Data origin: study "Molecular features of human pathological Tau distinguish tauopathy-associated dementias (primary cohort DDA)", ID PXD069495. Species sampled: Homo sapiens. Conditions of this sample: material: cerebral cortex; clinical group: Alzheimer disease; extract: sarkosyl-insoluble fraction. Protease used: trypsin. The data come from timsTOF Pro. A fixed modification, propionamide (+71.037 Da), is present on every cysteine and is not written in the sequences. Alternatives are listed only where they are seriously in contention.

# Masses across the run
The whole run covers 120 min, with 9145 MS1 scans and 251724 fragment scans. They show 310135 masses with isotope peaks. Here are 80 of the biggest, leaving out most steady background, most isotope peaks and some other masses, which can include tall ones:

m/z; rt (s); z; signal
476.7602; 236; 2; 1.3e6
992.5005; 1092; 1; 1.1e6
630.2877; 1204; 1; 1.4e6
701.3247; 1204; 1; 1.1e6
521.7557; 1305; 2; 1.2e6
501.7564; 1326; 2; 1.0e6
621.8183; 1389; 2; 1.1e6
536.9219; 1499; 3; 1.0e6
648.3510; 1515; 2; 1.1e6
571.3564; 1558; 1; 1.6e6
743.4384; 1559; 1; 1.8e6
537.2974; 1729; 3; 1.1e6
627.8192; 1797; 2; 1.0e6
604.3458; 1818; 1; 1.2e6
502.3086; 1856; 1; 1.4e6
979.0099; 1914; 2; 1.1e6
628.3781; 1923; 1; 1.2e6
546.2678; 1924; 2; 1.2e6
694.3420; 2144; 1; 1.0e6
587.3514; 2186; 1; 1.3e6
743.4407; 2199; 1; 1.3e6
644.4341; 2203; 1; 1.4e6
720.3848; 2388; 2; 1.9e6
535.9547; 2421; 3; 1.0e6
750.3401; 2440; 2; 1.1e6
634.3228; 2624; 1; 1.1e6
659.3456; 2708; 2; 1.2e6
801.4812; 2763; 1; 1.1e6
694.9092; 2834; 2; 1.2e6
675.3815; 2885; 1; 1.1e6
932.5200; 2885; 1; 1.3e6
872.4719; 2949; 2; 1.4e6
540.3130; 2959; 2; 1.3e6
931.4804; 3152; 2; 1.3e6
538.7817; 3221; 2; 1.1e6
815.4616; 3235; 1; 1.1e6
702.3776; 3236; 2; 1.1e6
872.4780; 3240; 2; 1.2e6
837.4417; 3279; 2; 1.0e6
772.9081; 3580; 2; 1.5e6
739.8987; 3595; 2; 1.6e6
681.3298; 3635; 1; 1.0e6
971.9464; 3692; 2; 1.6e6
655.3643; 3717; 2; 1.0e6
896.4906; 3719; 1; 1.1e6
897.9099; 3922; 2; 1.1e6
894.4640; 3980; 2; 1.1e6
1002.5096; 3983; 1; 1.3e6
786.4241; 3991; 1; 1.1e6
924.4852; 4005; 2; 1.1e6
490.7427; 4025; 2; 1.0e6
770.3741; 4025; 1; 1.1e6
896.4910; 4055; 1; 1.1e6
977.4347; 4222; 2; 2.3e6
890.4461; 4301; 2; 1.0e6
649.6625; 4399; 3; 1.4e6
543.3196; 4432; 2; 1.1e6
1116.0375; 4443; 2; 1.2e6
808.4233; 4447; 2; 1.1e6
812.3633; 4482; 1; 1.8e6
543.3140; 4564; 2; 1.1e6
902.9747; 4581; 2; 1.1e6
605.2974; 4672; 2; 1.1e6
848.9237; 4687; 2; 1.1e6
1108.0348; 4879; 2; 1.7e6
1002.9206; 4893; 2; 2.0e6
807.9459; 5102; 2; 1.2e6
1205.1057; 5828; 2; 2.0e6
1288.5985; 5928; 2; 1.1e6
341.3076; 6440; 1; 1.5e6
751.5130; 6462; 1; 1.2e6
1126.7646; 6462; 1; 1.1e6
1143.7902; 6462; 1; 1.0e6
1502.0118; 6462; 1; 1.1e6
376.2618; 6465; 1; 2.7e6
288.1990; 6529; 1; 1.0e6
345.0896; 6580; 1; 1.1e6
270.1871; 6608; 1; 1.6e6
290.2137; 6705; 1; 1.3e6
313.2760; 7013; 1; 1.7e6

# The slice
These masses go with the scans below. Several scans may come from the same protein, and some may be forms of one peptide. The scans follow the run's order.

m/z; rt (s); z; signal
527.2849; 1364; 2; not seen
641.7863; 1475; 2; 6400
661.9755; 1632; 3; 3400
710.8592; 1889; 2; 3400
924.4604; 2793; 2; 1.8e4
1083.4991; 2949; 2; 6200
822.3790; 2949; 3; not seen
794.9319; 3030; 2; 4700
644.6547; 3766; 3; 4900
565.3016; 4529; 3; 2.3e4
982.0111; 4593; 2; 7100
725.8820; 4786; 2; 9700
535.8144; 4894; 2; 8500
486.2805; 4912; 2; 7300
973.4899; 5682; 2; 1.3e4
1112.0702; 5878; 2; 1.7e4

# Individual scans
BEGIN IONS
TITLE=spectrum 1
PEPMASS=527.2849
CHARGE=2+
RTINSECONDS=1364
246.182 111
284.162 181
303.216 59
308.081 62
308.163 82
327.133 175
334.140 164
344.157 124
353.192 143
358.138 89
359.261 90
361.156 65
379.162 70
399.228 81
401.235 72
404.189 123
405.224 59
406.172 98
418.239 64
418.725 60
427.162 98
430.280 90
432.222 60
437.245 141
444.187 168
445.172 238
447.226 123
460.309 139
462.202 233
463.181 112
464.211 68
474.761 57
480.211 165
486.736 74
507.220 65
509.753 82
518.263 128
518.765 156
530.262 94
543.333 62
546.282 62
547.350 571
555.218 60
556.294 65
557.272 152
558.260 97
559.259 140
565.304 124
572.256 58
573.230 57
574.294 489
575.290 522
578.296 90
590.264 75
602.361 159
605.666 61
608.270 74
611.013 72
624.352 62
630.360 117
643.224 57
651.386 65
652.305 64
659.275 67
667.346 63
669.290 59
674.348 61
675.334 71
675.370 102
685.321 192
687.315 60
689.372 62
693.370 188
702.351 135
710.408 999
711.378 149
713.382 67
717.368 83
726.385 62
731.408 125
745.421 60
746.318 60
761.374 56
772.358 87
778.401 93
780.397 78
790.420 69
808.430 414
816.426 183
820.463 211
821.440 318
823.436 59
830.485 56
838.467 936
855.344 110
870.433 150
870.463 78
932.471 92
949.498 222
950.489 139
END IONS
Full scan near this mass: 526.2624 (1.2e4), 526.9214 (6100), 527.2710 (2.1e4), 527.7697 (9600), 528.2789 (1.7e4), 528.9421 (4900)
Best candidate: SQQYSTIVK
Assignment confidence: 99%
From: Microtubule-actin cross-linking factor 1, isoforms 1/2/3/4/5 (MACF1, Q9UPN3)
Peak identities: 710.408: y_6, 838.467: y_7, 547.350: y_5, 821.440: y_7-17, 949.498: y_8-17, 820.463: y_7-18, 327.133: b_3-17, 480.211: internal-QYST, 518.765: p-17^2+, 460.309: y_4, 344.157: b_3, 246.182: y_2, 359.261: y_3, 379.162: internal-QYS, 507.220: b_4, 474.761: y_8-18^2+

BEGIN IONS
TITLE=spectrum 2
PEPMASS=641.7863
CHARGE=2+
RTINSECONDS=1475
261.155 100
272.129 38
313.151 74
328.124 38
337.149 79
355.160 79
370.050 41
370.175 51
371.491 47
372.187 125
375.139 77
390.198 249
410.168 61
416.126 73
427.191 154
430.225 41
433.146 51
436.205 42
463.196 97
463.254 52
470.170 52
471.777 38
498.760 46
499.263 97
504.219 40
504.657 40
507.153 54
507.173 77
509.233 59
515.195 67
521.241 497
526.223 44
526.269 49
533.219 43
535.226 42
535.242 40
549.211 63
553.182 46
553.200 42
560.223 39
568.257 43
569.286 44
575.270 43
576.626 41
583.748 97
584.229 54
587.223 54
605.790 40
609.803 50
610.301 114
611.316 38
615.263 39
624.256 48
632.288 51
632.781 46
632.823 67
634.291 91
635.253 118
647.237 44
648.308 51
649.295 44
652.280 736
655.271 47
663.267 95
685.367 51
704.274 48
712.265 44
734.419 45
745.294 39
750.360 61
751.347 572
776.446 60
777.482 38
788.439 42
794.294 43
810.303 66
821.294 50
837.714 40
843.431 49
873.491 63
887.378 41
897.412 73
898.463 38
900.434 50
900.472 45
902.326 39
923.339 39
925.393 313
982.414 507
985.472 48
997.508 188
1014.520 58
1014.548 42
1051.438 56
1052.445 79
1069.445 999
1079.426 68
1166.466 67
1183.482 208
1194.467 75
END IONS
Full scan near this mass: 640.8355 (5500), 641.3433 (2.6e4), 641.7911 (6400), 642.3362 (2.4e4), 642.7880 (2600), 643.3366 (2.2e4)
Best candidate: VNSGCVMMENK
Assignment confidence: 99%
From: Microtubule-actin cross-linking factor 1, isoforms 1/2/3/4/5 (MACF1, Q9UPN3)
Peak identities: 1069.445: y_9, 652.280: y_5, 751.347: y_6, 982.414: y_8, 521.241: y_4, 925.393: y_7, 390.198: y_3, 1183.482: y_10, 372.187: y_3-18, 635.253: y_5-17, 261.155: y_2, 463.196: y_7^2+, 1166.466: y_10-17, 515.195: b_5-17, 1051.438: y_9-18, 433.146: internal-NSGC, 632.781: p-18^2+, 526.223: y_9-18^2+, 535.226: y_9^2+, 745.294: b_7-17

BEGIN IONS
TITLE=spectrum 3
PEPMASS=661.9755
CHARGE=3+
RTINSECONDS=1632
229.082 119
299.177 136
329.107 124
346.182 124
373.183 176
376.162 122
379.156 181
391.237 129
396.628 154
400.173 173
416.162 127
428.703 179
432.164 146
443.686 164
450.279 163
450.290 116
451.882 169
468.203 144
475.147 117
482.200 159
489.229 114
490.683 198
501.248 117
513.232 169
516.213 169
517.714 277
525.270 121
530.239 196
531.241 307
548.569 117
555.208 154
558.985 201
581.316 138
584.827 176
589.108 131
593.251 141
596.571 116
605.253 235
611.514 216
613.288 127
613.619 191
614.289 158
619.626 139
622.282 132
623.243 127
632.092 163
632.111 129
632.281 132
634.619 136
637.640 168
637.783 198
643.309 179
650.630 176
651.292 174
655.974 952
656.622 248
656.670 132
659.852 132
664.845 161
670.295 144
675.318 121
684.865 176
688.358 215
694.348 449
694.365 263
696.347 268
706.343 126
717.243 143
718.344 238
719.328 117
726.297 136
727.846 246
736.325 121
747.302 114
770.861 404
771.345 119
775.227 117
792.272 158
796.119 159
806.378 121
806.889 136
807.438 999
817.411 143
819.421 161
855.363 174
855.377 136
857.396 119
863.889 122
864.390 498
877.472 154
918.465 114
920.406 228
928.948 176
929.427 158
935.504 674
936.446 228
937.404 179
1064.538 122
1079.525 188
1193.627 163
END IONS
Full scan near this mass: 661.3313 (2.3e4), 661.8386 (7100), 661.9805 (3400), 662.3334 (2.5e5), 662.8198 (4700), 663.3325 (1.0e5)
Best candidate: EKDASSCQEQLDEFRK
Assignment confidence: 99%
From: Microtubule-actin cross-linking factor 1, isoforms 1/2/3/4/5 (MACF1, Q9UPN3)
Peak identities: 807.438: y_6, 655.974: p-18^3+, 935.504: y_7, 694.348: y_5, 770.861: y_12^2+, 531.241: b_5, 718.344: y_11-18^2+, 513.232: b_5-18, 516.213: b_9-18^2+, 450.279: y_3, 855.377: y_14-17^2+, 863.889: y_14^2+, 1064.538: y_8, 675.318: y_10-17^2+, 806.378: y_13^2+, 918.465: y_7-17

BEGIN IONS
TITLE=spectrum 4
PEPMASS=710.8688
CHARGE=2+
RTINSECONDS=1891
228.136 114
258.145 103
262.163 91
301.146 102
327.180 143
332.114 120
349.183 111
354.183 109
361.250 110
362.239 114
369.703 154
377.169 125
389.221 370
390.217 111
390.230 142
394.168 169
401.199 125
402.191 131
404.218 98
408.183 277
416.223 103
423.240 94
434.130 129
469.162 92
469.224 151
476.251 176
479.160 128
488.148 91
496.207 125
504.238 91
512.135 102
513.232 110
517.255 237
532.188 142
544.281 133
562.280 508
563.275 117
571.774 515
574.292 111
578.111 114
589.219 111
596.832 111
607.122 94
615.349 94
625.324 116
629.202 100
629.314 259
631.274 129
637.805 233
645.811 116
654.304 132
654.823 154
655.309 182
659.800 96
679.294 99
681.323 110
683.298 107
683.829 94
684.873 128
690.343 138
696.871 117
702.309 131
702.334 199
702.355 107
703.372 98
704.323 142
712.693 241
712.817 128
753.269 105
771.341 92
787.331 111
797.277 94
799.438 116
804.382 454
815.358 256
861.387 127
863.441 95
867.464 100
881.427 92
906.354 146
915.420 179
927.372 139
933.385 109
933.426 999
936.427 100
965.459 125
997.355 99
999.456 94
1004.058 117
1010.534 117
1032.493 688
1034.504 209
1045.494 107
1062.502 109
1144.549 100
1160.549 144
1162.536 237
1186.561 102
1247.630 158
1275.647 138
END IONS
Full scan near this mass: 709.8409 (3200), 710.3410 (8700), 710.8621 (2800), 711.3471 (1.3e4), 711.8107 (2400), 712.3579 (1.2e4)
Best candidate: LFQVENQSAQEK
Assignment confidence: 90%
From: Microtubule-actin cross-linking factor 1, isoforms 1/2/3/4/5 (MACF1, Q9UPN3)
Peak identities: 933.426: y_8, 1032.493: y_9, 571.774: y_10-18^2+, 562.280: y_5, 804.382: y_7, 389.221: b_3, 702.334: p-17^2+, 915.420: y_8-18, 1160.549: y_10, 690.343: y_6, 544.281: y_5-18, 654.304: y_11^2+, 645.811: y_11-17^2+, 258.145: y_2-18, 404.218: y_3

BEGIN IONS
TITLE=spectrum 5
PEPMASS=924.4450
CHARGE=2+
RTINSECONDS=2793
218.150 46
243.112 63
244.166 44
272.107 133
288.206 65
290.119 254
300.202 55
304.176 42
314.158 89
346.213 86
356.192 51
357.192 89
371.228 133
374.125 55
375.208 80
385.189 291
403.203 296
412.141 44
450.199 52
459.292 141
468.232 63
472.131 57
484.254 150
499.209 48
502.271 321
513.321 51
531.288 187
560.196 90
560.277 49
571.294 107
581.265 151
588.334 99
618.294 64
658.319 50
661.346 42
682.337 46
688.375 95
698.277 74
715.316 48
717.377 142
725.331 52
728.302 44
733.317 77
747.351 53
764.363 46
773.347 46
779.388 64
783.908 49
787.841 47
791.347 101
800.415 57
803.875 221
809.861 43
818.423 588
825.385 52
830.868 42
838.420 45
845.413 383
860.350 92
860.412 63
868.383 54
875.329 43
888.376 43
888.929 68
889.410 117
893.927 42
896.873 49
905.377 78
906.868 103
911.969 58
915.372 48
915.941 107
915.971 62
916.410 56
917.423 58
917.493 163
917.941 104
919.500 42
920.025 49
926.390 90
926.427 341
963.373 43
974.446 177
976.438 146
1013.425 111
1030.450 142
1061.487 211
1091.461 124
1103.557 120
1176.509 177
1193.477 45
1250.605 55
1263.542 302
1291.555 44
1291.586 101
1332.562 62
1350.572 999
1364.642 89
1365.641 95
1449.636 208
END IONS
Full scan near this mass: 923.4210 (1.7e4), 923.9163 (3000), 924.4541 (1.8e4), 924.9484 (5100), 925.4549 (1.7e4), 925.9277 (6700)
Best candidate: AGINQNM(+15.99)DAVTEELQAK
Assignment confidence: 99%
From: Microtubule-actin cross-linking factor 1, isoforms 1/2/3/4/5 (MACF1, Q9UPN3)
Peak identities: 818.423: y_7, 803.875: y_14^2+, 917.493: y_8, 581.265: b_6-17, 484.254: b_5, 717.377: y_6, 1030.450: b_10, 459.292: y_4, 1103.557: y_10, 1013.425: b_10-17, 915.941: p-17^2+, 588.334: y_5, 1365.641: y_12 M+1, 860.350: b_8, 1364.642: y_12, 346.213: y_3, 888.929: y_16^2+, 860.412: y_15^2+, 800.415: y_7-18, 1250.605: y_11, 356.192: b_4, 218.150: y_2, 728.302: b_7-17

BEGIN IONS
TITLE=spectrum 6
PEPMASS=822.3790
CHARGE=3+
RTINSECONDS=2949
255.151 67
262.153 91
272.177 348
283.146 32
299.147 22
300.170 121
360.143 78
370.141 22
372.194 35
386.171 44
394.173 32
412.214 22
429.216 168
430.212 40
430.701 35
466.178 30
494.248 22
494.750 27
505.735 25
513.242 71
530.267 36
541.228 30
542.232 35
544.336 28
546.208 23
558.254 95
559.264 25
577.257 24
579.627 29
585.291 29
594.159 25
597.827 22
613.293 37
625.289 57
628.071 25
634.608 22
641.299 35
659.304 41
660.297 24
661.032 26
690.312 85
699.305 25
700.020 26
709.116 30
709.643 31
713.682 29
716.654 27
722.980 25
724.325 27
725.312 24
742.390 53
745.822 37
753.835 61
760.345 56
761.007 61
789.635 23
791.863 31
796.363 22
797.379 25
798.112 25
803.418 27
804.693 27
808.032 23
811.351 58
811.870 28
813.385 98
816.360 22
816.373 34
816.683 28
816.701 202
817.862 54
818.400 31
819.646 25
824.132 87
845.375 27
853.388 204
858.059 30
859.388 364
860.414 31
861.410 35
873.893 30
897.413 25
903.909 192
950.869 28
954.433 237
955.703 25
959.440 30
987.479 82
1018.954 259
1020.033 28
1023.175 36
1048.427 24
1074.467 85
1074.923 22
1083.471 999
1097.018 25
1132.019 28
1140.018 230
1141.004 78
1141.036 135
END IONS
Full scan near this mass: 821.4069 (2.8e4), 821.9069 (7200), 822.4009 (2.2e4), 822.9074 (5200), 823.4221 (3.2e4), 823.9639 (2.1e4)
Best candidate: WIEETTAQQEMMKPGQAEDSR
Assignment confidence: 99%
From: Microtubule-actin cross-linking factor 1, isoforms 1/2/3/4/5 (MACF1, Q9UPN3)
Peak identities: 1083.471: y_19^2+, 859.388: y_8, 272.177: a_2, 1018.954: y_18^2+, 954.433: y_17^2+, 1140.018: y_20^2+, 853.388: y_15^2+, 816.701: p-17^3+, 903.909: y_16^2+, 429.216: b_3, 300.170: b_2, 813.385: b_7-18, 558.254: b_4, 262.153: y_2, 1074.467: y_19-18^2+, 987.479: y_9, 360.143: internal-EET, 753.835: y_13^2+, 625.289: y_11^2+, 760.345: b_6, 817.862: y_14^2+, 659.304: b_5, 641.299: b_5-18, 816.373: p-18^3+, 959.440: b_8, 494.750: y_9^2+ M+1, 577.257: y_5, 494.248: y_9^2+

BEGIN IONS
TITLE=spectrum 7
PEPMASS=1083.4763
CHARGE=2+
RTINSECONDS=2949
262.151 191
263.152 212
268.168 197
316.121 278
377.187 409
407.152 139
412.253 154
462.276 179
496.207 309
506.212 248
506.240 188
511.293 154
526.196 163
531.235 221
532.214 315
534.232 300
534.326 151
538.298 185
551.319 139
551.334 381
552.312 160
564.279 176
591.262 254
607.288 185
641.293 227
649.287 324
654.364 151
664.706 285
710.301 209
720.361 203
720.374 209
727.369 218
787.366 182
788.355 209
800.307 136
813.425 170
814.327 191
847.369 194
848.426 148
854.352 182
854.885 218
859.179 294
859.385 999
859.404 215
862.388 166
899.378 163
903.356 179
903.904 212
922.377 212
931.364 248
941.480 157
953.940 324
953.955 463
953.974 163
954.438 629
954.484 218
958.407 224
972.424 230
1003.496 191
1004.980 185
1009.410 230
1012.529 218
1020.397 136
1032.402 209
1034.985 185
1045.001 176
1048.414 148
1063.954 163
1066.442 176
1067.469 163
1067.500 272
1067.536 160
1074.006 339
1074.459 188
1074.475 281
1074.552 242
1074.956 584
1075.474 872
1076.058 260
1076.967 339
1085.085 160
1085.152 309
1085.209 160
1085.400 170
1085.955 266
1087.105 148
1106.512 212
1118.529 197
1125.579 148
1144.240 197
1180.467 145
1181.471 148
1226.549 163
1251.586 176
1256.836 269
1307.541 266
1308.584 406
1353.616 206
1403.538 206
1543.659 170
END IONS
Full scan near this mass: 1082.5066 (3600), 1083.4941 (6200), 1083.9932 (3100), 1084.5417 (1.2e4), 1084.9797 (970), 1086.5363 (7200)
Best candidate: not identified

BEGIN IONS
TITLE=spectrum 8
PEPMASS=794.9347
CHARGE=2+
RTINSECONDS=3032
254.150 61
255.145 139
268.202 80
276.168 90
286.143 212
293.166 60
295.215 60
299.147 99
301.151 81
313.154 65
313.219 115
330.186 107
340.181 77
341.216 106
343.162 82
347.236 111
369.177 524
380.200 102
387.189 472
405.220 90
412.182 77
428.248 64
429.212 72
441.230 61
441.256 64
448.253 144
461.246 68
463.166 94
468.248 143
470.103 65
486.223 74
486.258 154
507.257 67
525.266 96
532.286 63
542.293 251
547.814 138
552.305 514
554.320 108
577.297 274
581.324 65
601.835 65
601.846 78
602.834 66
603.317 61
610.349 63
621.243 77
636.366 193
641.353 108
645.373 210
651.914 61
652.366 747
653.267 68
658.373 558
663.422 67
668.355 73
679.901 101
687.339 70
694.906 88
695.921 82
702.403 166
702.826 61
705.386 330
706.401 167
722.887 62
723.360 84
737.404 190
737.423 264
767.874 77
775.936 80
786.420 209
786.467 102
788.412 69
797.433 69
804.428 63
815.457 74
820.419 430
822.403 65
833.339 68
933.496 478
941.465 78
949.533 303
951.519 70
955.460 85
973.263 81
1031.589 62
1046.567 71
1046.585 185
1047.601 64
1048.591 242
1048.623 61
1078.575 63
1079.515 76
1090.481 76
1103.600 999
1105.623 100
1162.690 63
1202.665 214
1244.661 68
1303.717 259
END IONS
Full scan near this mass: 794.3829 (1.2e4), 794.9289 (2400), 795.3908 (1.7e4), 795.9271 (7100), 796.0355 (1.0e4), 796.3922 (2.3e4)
Best candidate: DAVTVGLLDKETATR
Assignment confidence: 99%
From: Microtubule-actin cross-linking factor 1, isoforms 1/2/3/4/5 (MACF1, Q9UPN3)
Peak identities: 1103.600: y_10, 652.366: y_12^2+, 369.177: b_4-18, 552.305: y_10^2+, 933.496: y_8, 387.189: b_4, 820.419: y_7, 705.386: y_6, 577.297: y_5, 737.423: y_14^2+, 1303.717: y_12, 1202.665: y_11, 286.143: b_3, 786.420: p-17^2+, 1046.585: y_9, 486.258: b_5, 448.253: y_4, 468.248: b_5-18, 525.266: b_6-18, 276.168: y_2, 601.835: y_11^2+

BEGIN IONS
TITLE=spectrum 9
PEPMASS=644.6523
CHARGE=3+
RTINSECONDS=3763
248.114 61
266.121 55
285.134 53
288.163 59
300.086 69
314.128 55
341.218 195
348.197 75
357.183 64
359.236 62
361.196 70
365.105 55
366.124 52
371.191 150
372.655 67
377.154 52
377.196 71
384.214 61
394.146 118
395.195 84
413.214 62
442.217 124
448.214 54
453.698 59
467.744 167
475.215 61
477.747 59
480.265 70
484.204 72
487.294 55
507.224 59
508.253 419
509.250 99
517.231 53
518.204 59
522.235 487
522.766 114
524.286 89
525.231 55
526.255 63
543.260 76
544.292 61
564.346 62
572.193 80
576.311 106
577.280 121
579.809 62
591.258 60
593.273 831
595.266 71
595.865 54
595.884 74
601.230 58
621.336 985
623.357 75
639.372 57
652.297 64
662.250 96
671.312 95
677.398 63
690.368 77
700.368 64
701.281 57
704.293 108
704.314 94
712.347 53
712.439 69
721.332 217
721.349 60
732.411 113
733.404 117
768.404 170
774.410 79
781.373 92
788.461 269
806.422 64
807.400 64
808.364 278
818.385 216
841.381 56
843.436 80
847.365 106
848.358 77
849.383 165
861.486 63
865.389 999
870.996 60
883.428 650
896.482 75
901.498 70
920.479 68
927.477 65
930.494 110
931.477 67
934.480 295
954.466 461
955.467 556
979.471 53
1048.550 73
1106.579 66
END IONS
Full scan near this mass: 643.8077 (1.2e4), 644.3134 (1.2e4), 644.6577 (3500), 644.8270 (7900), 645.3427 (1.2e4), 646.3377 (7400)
Best candidate: HQLEIFDALGSQACSNK
Assignment confidence: 99%
From: Microtubule-actin cross-linking factor 1, isoforms 1/2/3/4/5 (MACF1, Q9UPN3)
Peak identities: 865.389: y_8, 621.336: b_5, 593.273: y_5, 883.428: b_7, 955.467: b_8 M+1, 522.235: y_4, 954.466: b_8, 508.253: b_4, 808.364: y_7, 721.332: y_6, 768.404: b_6, 371.191: internal-QLE, 442.217: b_7^2+, 847.365: y_8-18, 848.358: y_8-17, 361.196: b_3-18, 248.114: b_2-18, 266.121: b_2

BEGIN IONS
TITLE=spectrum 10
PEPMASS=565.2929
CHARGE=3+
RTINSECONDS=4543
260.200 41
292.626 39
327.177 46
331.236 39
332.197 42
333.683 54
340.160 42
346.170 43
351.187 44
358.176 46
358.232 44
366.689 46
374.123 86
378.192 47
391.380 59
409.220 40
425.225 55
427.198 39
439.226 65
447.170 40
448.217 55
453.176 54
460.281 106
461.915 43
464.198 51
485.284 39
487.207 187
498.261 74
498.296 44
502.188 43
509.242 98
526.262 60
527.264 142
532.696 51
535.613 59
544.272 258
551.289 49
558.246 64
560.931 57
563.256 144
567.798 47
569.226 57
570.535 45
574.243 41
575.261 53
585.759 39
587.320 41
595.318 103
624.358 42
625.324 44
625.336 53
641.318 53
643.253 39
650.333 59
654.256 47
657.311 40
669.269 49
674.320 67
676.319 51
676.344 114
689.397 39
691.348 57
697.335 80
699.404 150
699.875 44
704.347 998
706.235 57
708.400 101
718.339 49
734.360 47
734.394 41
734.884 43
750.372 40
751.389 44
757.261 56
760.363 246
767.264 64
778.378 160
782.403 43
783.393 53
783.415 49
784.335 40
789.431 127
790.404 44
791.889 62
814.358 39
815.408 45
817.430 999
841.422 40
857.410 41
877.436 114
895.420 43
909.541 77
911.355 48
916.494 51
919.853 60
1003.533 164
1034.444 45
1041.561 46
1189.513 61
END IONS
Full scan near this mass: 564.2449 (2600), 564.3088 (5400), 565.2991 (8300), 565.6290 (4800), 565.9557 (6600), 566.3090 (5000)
Best candidate: DKNSVFSVLDEEIAK
Assignment confidence: 99%
From: Microtubule-actin cross-linking factor 1, isoforms 1/2/3/4/5 (MACF1, Q9UPN3)
Peak identities: 817.430: y_7, 704.347: y_6, 544.272: b_5, 760.363: b_7-18, 487.207: internal-LDEE, 1003.533: y_9, 778.378: b_7, 877.436: b_8, 460.281: y_4, 374.123: internal-DEE, 674.320: b_6-17, 439.226: b_8^2+, 526.262: b_5-18, 691.348: b_6, 448.217: internal-NSVF, 625.336: y_11^2+, 916.494: y_8, 358.176: b_3, 346.170: b_6^2+, 340.160: b_3-18, 409.220: y_7^2+, 331.236: y_3, 427.198: b_4-18

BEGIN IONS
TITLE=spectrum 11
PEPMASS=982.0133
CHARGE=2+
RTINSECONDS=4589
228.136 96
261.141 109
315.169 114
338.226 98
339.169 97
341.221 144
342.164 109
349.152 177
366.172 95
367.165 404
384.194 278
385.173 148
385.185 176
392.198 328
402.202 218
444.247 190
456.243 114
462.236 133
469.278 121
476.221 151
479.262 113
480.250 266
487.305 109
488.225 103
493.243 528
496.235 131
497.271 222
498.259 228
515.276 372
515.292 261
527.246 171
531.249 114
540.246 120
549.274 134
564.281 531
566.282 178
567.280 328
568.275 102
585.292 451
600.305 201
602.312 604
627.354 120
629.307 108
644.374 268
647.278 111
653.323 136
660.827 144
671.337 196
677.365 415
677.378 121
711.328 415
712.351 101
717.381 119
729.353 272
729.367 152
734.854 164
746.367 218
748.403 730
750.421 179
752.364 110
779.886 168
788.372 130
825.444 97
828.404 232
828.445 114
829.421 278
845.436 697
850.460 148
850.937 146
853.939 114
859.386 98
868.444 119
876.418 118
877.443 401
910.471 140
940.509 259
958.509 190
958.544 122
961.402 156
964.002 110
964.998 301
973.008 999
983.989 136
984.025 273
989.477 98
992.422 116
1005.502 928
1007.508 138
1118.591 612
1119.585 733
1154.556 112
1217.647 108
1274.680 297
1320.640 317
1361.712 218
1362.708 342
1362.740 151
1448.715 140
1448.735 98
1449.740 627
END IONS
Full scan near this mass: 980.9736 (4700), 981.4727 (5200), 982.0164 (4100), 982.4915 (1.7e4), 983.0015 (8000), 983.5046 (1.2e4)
Best candidate: QVSSLSSGVIQEALATNMK
Assignment confidence: 99%
From: Microtubule-actin cross-linking factor 1, isoforms 1/2/3/4/5 (MACF1, Q9UPN3)
Peak identities: 973.008: p-18^2+, 1005.502: y_9, 1119.585: y_10 M+1, 748.403: y_7, 845.436: b_9, 1118.591: y_10, 602.312: b_6, 564.281: y_5, 493.243: y_4, 585.292: b_6-17, 677.365: y_6, 877.443: y_8, 515.276: b_5, 1362.708: y_13 M+1, 392.198: y_3, 1274.680: y_12, 384.194: b_4-18, 729.353: b_8-17, 940.509: b_10-18, 828.404: b_9-17, 498.259: b_5-17, 497.271: b_5-18, 402.202: b_4, 746.367: b_8, 1361.712: y_13, 671.337: b_7-18, 958.509: b_10, 476.221: y_4-17, 385.173: b_4-17, 341.221: internal-VIQ, 868.444: y_17^2+, 315.169: b_3, 1217.647: y_11, 1448.735: y_14, 228.136: b_2

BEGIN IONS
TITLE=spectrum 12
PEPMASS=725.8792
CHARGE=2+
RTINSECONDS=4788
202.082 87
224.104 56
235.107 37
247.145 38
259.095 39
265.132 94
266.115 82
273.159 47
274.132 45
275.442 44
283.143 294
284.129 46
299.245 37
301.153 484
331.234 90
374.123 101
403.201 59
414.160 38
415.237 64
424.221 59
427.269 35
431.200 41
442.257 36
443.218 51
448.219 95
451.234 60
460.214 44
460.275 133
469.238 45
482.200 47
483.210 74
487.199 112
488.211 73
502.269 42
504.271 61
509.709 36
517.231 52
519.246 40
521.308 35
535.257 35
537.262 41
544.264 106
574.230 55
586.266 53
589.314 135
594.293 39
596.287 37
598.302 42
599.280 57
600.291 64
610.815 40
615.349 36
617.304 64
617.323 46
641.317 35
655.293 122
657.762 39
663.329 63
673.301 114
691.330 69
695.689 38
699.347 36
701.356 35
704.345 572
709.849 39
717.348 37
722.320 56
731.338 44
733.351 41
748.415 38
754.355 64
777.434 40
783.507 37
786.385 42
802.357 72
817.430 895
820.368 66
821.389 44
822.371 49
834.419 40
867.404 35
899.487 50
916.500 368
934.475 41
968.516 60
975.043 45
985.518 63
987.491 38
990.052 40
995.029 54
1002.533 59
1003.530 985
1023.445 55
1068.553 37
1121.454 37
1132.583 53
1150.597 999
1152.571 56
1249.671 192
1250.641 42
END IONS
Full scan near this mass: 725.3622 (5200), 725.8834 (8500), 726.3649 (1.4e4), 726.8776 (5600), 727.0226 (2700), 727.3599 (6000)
Relative to scan 10, the neutral mass is about 243.11 Da lighter. Shared peaks include scan 10's y_3, y_4, y_6, y_7, y_8 and y_9. Moved by the same mass: scan 10's b_5 to 301.153 (b_3 here), b_7 to 535.257 (b_5 here).
Best candidate: NSVFSVLDEEIAK
Assignment confidence: 99%
From: Microtubule-actin cross-linking factor 1, isoforms 1/2/3/4/5 (MACF1, Q9UPN3)
Peak identities: 1150.597: y_10, 1003.530: y_9, 817.430: y_7, 704.345: y_6, 301.153: b_3, 916.500: y_8, 283.143: b_3-18, 1249.671: y_11, 589.314: y_5, 460.275: y_4, 487.199: internal-LDEE, 448.219: b_4, 331.234: y_3, 202.082: b_2, 985.518: y_9-18, 1132.583: y_10-18, 273.159: a_3, 502.269: y_9^2+, 247.145: internal-VF, 235.107: internal-FS, 535.257: b_5

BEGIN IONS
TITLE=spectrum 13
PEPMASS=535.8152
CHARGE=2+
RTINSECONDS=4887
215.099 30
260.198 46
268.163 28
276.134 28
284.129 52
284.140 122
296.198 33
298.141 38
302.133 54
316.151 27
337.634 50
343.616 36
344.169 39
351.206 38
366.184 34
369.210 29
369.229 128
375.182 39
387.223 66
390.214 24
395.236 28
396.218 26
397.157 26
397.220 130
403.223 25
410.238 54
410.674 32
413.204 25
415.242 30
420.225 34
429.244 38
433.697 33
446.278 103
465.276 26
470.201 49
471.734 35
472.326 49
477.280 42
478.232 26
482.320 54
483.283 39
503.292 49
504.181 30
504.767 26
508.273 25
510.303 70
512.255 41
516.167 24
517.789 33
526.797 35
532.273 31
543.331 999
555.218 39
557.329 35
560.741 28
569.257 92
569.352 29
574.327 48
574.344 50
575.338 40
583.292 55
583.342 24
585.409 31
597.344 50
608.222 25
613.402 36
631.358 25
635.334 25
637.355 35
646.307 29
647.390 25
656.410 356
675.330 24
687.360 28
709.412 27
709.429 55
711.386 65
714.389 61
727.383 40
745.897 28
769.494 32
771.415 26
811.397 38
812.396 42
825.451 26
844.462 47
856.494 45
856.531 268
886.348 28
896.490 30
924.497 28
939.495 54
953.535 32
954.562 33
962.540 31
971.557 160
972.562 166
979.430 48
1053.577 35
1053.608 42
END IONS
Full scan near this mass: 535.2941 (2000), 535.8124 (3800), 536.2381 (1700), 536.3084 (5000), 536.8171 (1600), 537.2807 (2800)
Best candidate: VDSLIPWIK
Assignment confidence: 99%
From: Microtubule-actin cross-linking factor 1, isoforms 1/2/3/4/5 (MACF1, Q9UPN3)
Peak identities: 543.331: y_4, 656.410: y_5, 856.531: y_7, 972.562: y_8 M+1, 971.557: y_8, 446.278: y_3, 302.133: b_3, 284.129: b_3-18, 260.198: y_2, 477.280: y_8-18^2+, 298.141: internal-DSL-18, 429.244: y_3-17, 953.535: y_8-18, 769.494: y_6, 215.099: b_2, 316.151: internal-DSL

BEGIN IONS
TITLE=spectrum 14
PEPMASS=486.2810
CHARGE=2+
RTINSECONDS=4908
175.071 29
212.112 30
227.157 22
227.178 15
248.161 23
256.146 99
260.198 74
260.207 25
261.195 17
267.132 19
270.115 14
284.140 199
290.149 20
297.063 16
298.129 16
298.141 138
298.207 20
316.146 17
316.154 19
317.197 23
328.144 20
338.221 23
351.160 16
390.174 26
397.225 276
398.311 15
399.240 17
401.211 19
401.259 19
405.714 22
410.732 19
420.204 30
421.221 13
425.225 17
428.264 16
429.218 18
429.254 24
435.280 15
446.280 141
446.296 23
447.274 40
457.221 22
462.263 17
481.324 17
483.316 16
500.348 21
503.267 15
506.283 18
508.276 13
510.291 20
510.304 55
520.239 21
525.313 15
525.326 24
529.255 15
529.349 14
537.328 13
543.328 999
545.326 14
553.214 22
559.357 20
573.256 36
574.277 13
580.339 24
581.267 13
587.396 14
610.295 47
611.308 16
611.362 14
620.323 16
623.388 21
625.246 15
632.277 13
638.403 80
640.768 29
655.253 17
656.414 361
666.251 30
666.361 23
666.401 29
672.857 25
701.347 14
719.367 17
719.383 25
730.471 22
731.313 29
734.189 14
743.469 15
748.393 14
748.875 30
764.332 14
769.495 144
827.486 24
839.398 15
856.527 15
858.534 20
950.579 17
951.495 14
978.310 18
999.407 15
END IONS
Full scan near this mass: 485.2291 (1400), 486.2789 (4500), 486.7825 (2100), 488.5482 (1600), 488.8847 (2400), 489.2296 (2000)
Compared with scan 13, this peptide measures about 99.07 Da lighter. The peaks in common include that scan's y_2, y_3, y_4, y_5, y_6 and y_7.
Best candidate: DSLIPWIK
Assignment confidence: 99%
From: Microtubule-actin cross-linking factor 1, isoforms 1/2/3/4/5 (MACF1, Q9UPN3)
Peak identities: 543.328: y_4, 656.414: y_5, 397.225: internal-IPW, 284.140: internal-PW, 769.495: y_6, 446.280: y_3, 298.141: b_3-18, 256.146: internal-PW-28, 260.198: y_2, 175.071: a_2, 429.254: y_3-17, 316.154: b_3, 428.264: y_3-18, 227.178: internal-LI, 856.527: y_7, 508.276: b_5-18

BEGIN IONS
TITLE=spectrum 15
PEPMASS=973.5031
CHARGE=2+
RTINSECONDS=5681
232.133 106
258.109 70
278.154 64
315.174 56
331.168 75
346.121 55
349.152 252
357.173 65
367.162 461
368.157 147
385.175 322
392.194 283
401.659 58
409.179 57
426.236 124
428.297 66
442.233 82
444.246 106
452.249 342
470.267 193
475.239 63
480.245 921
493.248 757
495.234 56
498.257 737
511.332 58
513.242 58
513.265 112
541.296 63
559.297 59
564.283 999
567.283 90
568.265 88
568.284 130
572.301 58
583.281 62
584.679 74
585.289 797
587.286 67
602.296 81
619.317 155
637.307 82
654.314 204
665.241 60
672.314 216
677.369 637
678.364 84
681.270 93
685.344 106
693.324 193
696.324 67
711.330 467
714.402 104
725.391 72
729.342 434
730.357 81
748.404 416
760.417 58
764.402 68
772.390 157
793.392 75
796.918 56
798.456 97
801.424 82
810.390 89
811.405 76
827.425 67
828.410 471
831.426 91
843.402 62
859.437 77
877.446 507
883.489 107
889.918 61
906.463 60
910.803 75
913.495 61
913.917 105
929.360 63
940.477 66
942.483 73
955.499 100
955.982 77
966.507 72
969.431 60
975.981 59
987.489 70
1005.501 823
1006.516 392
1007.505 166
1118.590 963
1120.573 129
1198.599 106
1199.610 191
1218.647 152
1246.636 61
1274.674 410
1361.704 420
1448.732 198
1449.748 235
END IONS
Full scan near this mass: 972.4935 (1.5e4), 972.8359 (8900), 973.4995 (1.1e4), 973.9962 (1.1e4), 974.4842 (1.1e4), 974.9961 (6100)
Relative to scan 11, this peptide measures about 17.02 Da lighter. Shared peaks include scan 11's y_6, y_7, y_8, y_9, y_10, y_12, y_13 and y_14. Shifted by that mass: that scan's b_4 to 385.175, b_5 to 498.257, b_6 to 585.289, b_8 to 729.342, b_9 to 828.410.
Best candidate: (-17.03)-QVSSLSSGVIQEALATNMK
Assignment confidence: 99%
From: Microtubule-actin cross-linking factor 1, isoforms 1/2/3/4/5 (MACF1, Q9UPN3)
Peak identities: 564.283: y_5, 1118.590: y_10, 480.245: b_5-18, 1005.501: y_9, 585.289: b_6, 493.248: y_4, 498.257: b_5, 677.369: y_6, 877.446: y_8, 828.410: b_9, 711.330: b_8-18, 367.162: b_4-18, 729.342: b_8, 1361.704: y_13, 748.404: y_7, 1274.674: y_12, 385.175: b_4, 392.194: y_3, 1449.748: y_14 M+1, 672.314: b_7, 654.314: b_7-18, 1448.732: y_14, 1198.599: b_12, 567.283: b_6-18, 810.390: b_9-18, 568.265: b_6-17, 442.233: internal-IQEA, 859.437: y_8-18, 258.109: internal-QE, 987.489: y_9-18, 278.154: y_2, 475.239: y_4-18

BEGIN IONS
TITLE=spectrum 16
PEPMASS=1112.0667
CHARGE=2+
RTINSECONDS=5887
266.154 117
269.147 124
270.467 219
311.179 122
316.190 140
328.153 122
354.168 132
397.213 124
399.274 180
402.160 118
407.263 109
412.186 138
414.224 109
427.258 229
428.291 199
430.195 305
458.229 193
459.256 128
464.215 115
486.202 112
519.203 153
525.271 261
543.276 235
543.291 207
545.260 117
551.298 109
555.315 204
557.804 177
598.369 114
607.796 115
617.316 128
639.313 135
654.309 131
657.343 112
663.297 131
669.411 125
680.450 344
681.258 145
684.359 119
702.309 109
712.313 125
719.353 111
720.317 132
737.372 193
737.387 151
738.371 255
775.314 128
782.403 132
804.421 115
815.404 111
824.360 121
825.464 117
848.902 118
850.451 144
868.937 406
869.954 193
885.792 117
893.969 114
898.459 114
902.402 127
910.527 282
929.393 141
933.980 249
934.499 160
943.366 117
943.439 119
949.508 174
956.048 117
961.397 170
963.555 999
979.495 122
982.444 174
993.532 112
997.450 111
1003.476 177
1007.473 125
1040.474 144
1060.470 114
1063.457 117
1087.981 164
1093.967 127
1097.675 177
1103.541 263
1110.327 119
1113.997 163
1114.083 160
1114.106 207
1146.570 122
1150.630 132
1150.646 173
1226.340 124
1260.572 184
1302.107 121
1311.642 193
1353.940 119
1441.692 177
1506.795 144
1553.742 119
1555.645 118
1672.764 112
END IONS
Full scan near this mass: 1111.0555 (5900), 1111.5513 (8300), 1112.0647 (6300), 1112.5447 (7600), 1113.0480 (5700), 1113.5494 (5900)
Best candidate: EAQTLCDELSVLIGEQYLK
Assignment confidence: 90%
From: Microtubule-actin cross-linking factor 1, isoforms 1/2/3/4/5 (MACF1, Q9UPN3)
Peak identities: 963.555: y_8, 430.195: b_4, 1103.541: p-17^2+, 525.271: b_5-18, 543.276: b_5, 1260.572: b_11, 961.397: b_8, 737.387: y_6, 850.451: y_7, 1506.795: y_13, 412.186: b_4-18, 943.366: b_8-18

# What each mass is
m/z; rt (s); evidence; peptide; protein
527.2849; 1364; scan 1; SQQYSTIVK; MACF1
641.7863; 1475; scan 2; VNSGCVMMENK; MACF1
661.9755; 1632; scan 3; EKDASSCQEQLDEFRK; MACF1
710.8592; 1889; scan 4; LFQVENQSAQEK; MACF1
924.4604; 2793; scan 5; AGINQNM(+15.99)DAVTEELQAK; MACF1
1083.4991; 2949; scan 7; not assigned; -
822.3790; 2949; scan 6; WIEETTAQQEMMKPGQAEDSR; MACF1
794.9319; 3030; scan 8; DAVTVGLLDKETATR; MACF1
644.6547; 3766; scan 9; HQLEIFDALGSQACSNK; MACF1
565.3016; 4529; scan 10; DKNSVFSVLDEEIAK; MACF1
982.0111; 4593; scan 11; QVSSLSSGVIQEALATNMK; MACF1
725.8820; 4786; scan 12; NSVFSVLDEEIAK; MACF1
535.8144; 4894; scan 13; VDSLIPWIK; MACF1
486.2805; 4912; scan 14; DSLIPWIK; MACF1
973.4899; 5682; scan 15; (-17.03)-QVSSLSSGVIQEALATNMK; MACF1
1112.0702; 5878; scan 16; EAQTLCDELSVLIGEQYLK; MACF1

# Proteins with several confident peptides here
- Scans 1, 2, 3, 4, 5, 6, 8, 9, 10, 11, 12, 13, 14, 15 and 16: 14 peptides of Microtubule-actin cross-linking factor 1, isoforms 1/2/3/4/5 (MACF1, Q9UPN3). These scans cover residues 323-331, 1209-1223, 1290-1310, 1340-1348, 2391-2405, 2819-2830, 4139-4157, 4319-4334, 4747-4765, 4990-5006, 5036-5052 and 5112-5122 of its 7388 residues.